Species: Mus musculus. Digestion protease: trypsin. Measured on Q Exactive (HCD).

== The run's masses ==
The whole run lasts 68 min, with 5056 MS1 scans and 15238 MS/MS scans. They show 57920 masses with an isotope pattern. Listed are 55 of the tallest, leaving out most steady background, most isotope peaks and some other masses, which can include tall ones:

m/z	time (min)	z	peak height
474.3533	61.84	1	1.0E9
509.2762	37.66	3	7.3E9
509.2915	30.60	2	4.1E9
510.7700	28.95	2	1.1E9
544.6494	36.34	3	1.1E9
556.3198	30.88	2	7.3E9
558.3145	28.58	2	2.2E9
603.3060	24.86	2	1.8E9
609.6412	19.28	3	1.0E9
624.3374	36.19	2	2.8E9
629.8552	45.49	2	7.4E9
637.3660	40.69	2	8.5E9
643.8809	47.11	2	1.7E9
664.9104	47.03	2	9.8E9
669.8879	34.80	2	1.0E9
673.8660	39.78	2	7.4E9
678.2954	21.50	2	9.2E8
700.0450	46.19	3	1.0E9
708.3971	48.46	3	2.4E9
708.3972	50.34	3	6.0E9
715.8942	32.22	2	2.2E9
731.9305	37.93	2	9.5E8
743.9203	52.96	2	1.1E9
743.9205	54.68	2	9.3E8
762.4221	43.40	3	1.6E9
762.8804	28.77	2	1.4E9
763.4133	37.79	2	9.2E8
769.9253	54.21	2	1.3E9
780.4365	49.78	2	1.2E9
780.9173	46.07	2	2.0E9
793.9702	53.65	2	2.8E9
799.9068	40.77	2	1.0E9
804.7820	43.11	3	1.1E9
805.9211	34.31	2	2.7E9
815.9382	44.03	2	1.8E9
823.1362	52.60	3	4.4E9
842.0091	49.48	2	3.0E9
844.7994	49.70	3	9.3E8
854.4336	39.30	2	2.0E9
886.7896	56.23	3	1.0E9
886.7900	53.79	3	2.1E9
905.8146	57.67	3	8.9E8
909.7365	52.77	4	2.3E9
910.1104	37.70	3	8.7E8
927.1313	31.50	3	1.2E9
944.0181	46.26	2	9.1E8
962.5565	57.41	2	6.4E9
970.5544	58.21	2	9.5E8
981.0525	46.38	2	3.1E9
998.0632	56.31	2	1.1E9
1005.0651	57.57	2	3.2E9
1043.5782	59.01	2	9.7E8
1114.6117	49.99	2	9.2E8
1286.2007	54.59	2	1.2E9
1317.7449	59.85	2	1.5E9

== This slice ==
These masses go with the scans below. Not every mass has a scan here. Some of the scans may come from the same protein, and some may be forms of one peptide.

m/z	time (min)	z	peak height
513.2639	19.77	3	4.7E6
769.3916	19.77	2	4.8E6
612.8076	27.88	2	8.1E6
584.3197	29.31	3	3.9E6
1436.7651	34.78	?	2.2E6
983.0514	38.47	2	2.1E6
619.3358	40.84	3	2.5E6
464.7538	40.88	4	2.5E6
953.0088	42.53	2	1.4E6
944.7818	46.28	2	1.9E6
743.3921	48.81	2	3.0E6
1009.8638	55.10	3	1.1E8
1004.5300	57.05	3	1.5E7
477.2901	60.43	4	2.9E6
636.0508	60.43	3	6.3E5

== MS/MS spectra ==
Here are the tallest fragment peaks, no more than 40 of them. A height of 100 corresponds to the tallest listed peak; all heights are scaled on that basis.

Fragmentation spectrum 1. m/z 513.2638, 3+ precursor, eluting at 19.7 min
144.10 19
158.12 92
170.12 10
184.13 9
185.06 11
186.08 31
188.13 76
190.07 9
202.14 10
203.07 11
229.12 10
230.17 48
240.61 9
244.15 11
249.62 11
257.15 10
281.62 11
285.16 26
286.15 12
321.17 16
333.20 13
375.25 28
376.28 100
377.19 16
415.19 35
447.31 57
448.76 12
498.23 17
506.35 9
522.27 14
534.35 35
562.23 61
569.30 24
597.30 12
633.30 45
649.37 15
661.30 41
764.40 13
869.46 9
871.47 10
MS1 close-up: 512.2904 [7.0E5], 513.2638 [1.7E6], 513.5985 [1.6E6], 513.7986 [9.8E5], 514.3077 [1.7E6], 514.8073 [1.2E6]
Matched peaks: 376.28 (y1) | 447.31 (y2) | 534.35 (y3) | 649.37 (y4) | 764.40 (y5) | 286.15 (b2) | 415.19 (b3) | 562.23 (b4) | 281.62 (b4++) | 661.30 (b5) | 498.23 (b4-CH4SO) | 597.30 (b5-CH4SO) | 633.30 (a5) | 230.17 (tag ion)
Candidate: REEM[Oxidation]VLDDSAK[TMT6plex]
Estimated probability: 99%
From: Sarcoplasmic/endoplasmic reticulum calcium ATPase 1 (Atp2a1, Q8R429)

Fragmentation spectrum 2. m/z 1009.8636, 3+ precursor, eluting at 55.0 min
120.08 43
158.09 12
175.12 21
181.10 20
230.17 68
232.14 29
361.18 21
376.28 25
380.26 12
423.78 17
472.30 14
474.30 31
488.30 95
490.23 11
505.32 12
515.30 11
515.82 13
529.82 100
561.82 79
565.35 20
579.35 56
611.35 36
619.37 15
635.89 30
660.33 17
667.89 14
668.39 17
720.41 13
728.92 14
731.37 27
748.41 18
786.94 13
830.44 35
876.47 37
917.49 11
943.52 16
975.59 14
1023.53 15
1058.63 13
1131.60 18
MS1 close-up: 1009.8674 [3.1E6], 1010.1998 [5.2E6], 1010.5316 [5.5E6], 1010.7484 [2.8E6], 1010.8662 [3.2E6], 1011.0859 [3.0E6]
Matched peaks: 175.12 (y1) | 232.14 (y2) | 361.18 (y3) | 181.10 (y3++) | 490.23 (y4) | 660.33 (y6) | 731.37 (y7) | 830.44 (y8) | 943.52 (y9) | 1131.60 (y11) | 380.26 (b3++) | 423.78 (b4++) | 975.59 (b5) | 488.30 (b5++) | 561.82 (b6++) | 611.35 (b7++) | 667.89 (b8++) | 158.09 (y1-NH3) | 1058.63 (b6-CH4SO) | 120.08 (imm F) | 230.17 (tag ion) | 668.39 (b8++ iso1)
Candidate: [TMT6plex]-K[TMT6plex]TASEM[Oxidation]VLADDNFSTIVAAVEEGR
Estimated probability: 99%
From: Sarcoplasmic/endoplasmic reticulum calcium ATPase 1 (Atp2a1, Q8R429) (or a close relative)

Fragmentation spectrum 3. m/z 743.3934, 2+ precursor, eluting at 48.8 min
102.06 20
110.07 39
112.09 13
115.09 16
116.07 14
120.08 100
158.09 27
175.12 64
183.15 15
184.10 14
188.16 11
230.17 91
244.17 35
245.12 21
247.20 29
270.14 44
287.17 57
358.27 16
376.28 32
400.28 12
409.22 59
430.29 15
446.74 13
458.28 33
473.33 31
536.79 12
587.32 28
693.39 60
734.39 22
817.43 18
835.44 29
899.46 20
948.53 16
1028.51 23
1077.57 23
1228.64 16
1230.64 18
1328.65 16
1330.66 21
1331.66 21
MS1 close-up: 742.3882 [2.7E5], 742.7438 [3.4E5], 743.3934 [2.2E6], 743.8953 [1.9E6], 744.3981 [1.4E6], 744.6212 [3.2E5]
Matched peaks: 175.12 (y1) | 409.22 (y3) | 899.46 (y7) | 1028.51 (y8) | 458.28 (b1) | 587.32 (b2) | 734.39 (b3) | 835.44 (b4) | 948.53 (b5) | 1077.57 (b6) | 158.09 (y1-NH3) | 245.12 (y2-NH3) | 817.43 (b4-H2O) | 430.29 (a1) | 102.06 (imm E) | 112.09 (imm R-NH3) | 120.08 (imm F) | 230.17 (tag ion)
Candidate: [TMT6plex]-K[Succinyl]EFTLEFSR
Estimated probability: 90%
From: Sarcoplasmic/endoplasmic reticulum calcium ATPase 1 (Atp2a1, Q8R429) (or a close relative)

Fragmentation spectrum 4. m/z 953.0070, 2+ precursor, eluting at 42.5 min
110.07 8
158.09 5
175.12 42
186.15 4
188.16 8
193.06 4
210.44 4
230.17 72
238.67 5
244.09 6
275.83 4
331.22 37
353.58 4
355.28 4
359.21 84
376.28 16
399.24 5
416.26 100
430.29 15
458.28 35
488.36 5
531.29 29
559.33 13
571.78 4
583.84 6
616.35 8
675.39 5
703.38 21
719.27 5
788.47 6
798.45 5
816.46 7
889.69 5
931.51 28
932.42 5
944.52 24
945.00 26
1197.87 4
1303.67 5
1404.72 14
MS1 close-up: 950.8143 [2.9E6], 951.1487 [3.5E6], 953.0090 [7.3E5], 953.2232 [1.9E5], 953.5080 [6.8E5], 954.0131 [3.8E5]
Matched peaks: 175.12 (y1) | 416.26 (y4) | 531.29 (y5) | 359.21 (b1) | 458.28 (b2) | 559.33 (b3) | 616.35 (b4) | 703.38 (b5) | 816.46 (b6) | 158.09 (y1-NH3) | 399.24 (y4-NH3) | 798.45 (b6-H2O) | 331.22 (a1) | 430.29 (a2) | 675.39 (a5) | 788.47 (a6) | 244.09 (internal DAG) | 230.17 (tag ion)
Candidate: [TMT6plex]-EVTGSIQ[Deamidated]LC[Carbamidomethyl]RDAGIR
Estimated probability: 60%
Other candidates: [TMT6plex]-EVTGSIQLC[Carbamidomethyl]RDAGIR isolated at M+1 - 30%
From: Sarcoplasmic/endoplasmic reticulum calcium ATPase 1 (Atp2a1, Q8R429)

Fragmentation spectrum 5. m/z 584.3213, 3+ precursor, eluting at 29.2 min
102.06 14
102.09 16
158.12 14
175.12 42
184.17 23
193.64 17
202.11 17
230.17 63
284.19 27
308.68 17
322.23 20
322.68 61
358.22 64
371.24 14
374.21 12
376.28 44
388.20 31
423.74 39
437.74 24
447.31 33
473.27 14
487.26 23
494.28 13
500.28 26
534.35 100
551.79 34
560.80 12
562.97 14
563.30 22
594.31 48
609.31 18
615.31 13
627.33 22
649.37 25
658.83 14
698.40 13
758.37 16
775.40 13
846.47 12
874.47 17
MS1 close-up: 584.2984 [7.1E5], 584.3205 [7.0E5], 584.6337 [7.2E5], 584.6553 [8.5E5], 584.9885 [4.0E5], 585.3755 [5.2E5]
Compared with scan 1, the neutral mass is about 213.17 Da heavier. The peaks in common include scan 1's y1, y2, y3 and y4. Shifted by that mass, divided by the ion's charge: that scan's b4 to 775.40, b4++ to 388.20, b5 to 874.47.
Matched peaks: 376.28 (y1) | 447.31 (y2) | 534.35 (y3) | 649.37 (y4) | 193.64 (b1++) | 322.68 (b3++) | 775.40 (b4) | 388.20 (b4++) | 874.47 (b5) | 437.74 (b5++) | 494.28 (b6++) | 551.79 (b7++) | 609.31 (b8++) | 627.33 (b3-NH3) | 758.37 (b4-NH3) | 846.47 (a5) | 102.06 (imm E) | 230.17 (tag ion)
Candidate: [TMT6plex]-REEMVLDDSAK[TMT6plex]
Estimated probability: 99%
From: Sarcoplasmic/endoplasmic reticulum calcium ATPase 1 (Atp2a1, Q8R429)

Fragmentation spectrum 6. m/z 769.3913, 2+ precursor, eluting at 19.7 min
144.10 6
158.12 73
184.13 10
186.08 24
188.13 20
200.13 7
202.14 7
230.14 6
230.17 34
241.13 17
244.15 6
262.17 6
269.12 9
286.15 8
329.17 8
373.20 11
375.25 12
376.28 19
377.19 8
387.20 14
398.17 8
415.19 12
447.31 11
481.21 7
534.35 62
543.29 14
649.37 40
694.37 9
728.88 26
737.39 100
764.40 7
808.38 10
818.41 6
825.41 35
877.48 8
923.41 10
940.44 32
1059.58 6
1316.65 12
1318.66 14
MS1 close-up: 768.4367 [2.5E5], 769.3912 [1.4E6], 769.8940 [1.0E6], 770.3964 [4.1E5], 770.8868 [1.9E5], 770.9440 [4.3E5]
The same neutral mass as scan 1, at another charge and at about the same time. The peaks in common include scan 1's b2, b3, y1, y2, y3, y4 and y5.
Matched peaks: 376.28 (y1) | 447.31 (y2) | 534.35 (y3) | 649.37 (y4) | 764.40 (y5) | 877.48 (y6) | 286.15 (b2) | 415.19 (b3) | 1059.58 (y8-CH4SO) | 269.12 (b2-NH3) | 398.17 (b3-NH3) | 825.41 (b7-CH4SO) | 940.44 (b8-CH4SO) | 387.20 (a3) | 737.39 (parent-CH4SO++) | 230.17 (tag ion)
Candidate: REEM[Oxidation]VLDDSAK[TMT6plex]
Estimated probability: 99%
From: Sarcoplasmic/endoplasmic reticulum calcium ATPase 1 (Atp2a1, Q8R429)

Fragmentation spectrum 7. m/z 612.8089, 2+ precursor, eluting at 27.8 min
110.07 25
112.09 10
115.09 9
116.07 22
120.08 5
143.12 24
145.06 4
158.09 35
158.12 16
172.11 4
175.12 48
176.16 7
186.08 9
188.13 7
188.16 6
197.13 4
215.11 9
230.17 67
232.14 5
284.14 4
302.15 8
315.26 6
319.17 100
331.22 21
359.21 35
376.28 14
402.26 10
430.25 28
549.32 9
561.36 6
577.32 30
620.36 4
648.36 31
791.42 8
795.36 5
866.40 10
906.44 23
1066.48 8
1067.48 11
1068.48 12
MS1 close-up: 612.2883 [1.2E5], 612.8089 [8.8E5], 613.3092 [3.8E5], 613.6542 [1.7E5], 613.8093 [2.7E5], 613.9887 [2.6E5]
Matched peaks: 175.12 (y1) | 232.14 (y2) | 319.17 (y3) | 795.36 (y7) | 866.40 (y8) | 359.21 (b1) | 430.25 (b2) | 577.32 (b3) | 648.36 (b4) | 791.42 (b5) | 906.44 (b6) | 158.09 (y1-NH3) | 215.11 (y2-NH3) | 302.15 (y3-NH3) | 331.22 (a1) | 402.26 (a2) | 549.32 (a3) | 620.36 (a4) | 145.06 (internal SG) | 112.09 (imm R-NH3) | 120.08 (imm F) | 230.17 (tag ion)
Candidate: [TMT6plex]-EAFAE[Methyl]DSGR
Estimated probability: 85%
From: Titin (Ttn, A2ASS6)

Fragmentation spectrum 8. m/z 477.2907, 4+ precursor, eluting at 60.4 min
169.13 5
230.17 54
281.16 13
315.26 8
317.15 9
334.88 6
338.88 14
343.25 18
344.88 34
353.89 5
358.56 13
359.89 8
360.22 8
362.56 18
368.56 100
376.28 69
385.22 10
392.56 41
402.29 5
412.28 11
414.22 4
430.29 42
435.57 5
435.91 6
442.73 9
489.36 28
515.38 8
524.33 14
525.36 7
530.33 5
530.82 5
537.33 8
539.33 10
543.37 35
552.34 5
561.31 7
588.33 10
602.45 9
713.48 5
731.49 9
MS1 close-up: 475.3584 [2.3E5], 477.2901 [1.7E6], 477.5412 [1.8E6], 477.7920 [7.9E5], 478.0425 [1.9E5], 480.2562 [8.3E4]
Matched peaks: 376.28 (y1) | 489.36 (y2) | 602.45 (y3) | 385.22 (y4++) | 442.73 (y5++) | 343.25 (b1) | 430.29 (b2) | 543.37 (b3) | 412.28 (b2-H2O) | 525.36 (b3-H2O) | 315.26 (a1) | 402.29 (a2) | 515.38 (a3) | 230.17 (tag ion)
Candidate: [TMT6plex]-ISLPVIGLDELLK[TMT6plex] with a calcium ion in place of two protons (+37.947 Da) (unlocalised)
Estimated probability: 90%
From: Sarcoplasmic/endoplasmic reticulum calcium ATPase 1 (Atp2a1, Q8R429)

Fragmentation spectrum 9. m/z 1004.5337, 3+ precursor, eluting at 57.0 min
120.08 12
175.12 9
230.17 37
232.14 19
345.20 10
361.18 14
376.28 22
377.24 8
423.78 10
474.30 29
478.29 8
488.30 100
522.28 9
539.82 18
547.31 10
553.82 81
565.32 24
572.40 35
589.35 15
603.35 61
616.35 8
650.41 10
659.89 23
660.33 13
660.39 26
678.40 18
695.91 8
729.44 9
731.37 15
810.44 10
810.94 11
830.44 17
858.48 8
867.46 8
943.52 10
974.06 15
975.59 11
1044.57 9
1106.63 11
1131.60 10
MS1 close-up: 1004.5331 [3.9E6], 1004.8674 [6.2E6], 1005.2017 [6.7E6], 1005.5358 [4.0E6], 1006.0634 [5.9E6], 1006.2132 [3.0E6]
Against scan 2, the neutral mass is about 15.99 Da lighter. Shared peaks include scan 2's y1, y2, y3, y6, y7, y8, y9 and y11. Moved by the same mass, divided by the ion's charge: that scan's b6++ to 553.82, b7++ to 603.35, b8++ to 659.89.
Matched peaks: 175.12 (y1) | 232.14 (y2) | 361.18 (y3) | 660.33 (y6) | 731.37 (y7) | 830.44 (y8) | 943.52 (y9) | 1044.57 (y10) | 1131.60 (y11) | 423.78 (b4++) | 975.59 (b5) | 488.30 (b5++) | 1106.63 (b6) | 553.82 (b6++) | 603.35 (b7++) | 659.89 (b8++) | 810.44 (b11++) | 867.46 (b12++) | 120.08 (imm F) | 230.17 (tag ion) | 660.39 (b8++ iso1) | 810.94 (b11++ iso1)
Candidate: [TMT6plex]-K[TMT6plex]TASEMVLADDNFSTIVAAVEEGR
Estimated probability: 99%
From: Sarcoplasmic/endoplasmic reticulum calcium ATPase 1 (Atp2a1, Q8R429) (or a close relative)

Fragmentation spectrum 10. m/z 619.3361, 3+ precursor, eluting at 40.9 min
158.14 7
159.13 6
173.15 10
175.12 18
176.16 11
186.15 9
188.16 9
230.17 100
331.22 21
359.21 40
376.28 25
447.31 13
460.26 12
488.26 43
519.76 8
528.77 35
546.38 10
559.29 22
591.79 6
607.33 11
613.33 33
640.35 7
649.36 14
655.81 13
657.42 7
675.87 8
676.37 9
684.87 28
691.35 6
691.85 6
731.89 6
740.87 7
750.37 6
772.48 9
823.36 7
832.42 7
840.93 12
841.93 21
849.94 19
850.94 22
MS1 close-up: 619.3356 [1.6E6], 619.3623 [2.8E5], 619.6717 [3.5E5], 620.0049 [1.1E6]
Matched peaks: 376.28 (y1) | 447.31 (y2) | 546.38 (y3) | 649.36 (y10++) | 684.87 (y11++) | 359.21 (b1) | 488.26 (b2) | 559.29 (b3) | 640.35 (y10-H2O++) | 675.87 (y11-H2O++) | 331.22 (a1) | 460.26 (a2) | 613.33 (parent-H2O+++) | 230.17 (tag ion) | 676.37 (y11-H2O++ iso1)
Candidate: [TMT6plex]-EEAPPPPVPEVAK[TMT6plex] + a calcium ion in place of two protons (+37.947 Da) (site open)
Estimated probability: 90%
From: a variant or close relative of Titin (Ttn, A2ASS6)

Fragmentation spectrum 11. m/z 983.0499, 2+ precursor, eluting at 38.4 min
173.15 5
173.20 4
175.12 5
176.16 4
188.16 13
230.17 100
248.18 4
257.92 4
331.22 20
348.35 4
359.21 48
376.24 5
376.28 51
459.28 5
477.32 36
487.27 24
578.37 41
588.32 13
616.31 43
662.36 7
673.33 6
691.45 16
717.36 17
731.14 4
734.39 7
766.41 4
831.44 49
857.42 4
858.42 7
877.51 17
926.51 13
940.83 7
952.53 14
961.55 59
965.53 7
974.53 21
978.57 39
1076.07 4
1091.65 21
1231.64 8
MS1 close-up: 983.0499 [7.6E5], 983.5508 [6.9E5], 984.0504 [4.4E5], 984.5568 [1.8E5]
Matched peaks: 376.28 (y1) | 477.32 (y2) | 578.37 (y3) | 691.45 (y4) | 877.51 (y6) | 978.57 (y7) | 1091.65 (y8) | 359.21 (b1) | 487.27 (b2) | 616.31 (b3) | 717.36 (b4) | 961.55 (y7-NH3) | 331.22 (a1) | 459.28 (a2) | 588.32 (a3) | 230.17 (tag ion)
Candidate: [TMT6plex]-EQETRITGEITTK[TMT6plex] isolated at M+1
Estimated probability: 90%
From: Titin (Ttn, A2ASS6)

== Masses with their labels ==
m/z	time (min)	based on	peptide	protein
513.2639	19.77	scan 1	REEM[Oxidation]VLDDSAK[TMT6plex]	Atp2a1
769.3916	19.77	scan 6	REEM[Oxidation]VLDDSAK[TMT6plex]	Atp2a1
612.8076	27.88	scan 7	[TMT6plex]-EAFAE[Methyl]DSGR	Ttn
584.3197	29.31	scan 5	[TMT6plex]-REEMVLDDSAK[TMT6plex]	Atp2a1
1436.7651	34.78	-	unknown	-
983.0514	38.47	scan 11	[TMT6plex]-EQETRITGEITTK[TMT6plex] isolated at M+1	Ttn
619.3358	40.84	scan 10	[TMT6plex]-EEAPPPPVPEVAK[TMT6plex] with a calcium ion in place of two protons (+37.947 Da); the site is not settled	a variant or close relative of Ttn
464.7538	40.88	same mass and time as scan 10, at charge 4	[TMT6plex]-EEAPPPPVPEVAK[TMT6plex] with a calcium ion in place of two protons (+37.947 Da) (unlocalised)	a variant or close relative of Ttn
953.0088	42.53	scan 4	[TMT6plex]-EVTGSIQ[Deamidated]LC[Carbamidomethyl]RDAGIR (uncertain)	Atp2a1
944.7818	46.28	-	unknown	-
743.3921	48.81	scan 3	[TMT6plex]-K[Succinyl]EFTLEFSR	Atp2a1 (or a close relative)
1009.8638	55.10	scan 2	[TMT6plex]-K[TMT6plex]TASEM[Oxidation]VLADDNFSTIVAAVEEGR	Atp2a1 (or a close relative)
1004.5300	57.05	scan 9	[TMT6plex]-K[TMT6plex]TASEMVLADDNFSTIVAAVEEGR	Atp2a1 (or a close relative)
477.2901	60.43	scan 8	[TMT6plex]-ISLPVIGLDELLK[TMT6plex] plus a calcium ion in place of two protons (+37.947 Da), site not determined	Atp2a1
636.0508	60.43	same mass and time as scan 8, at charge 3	[TMT6plex]-ISLPVIGLDELLK[TMT6plex], carrying a calcium ion in place of two protons (+37.947 Da) at an undetermined site	Atp2a1

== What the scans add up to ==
- Scans 1, 2, 3, 4, 5, 6, 8 and 9: 5 peptides of Sarcoplasmic/endoplasmic reticulum calcium ATPase 1 (Atp2a1, Q8R429). These scans cover residues 481-489, 573-583, 606-620, 728-751 and 973-985 of its 994 residues. 2 of the peptides could also come from a close relative.
- Scans 7, 10 and 11: 3 peptides of Titin (Ttn, A2ASS6) or of its close relatives.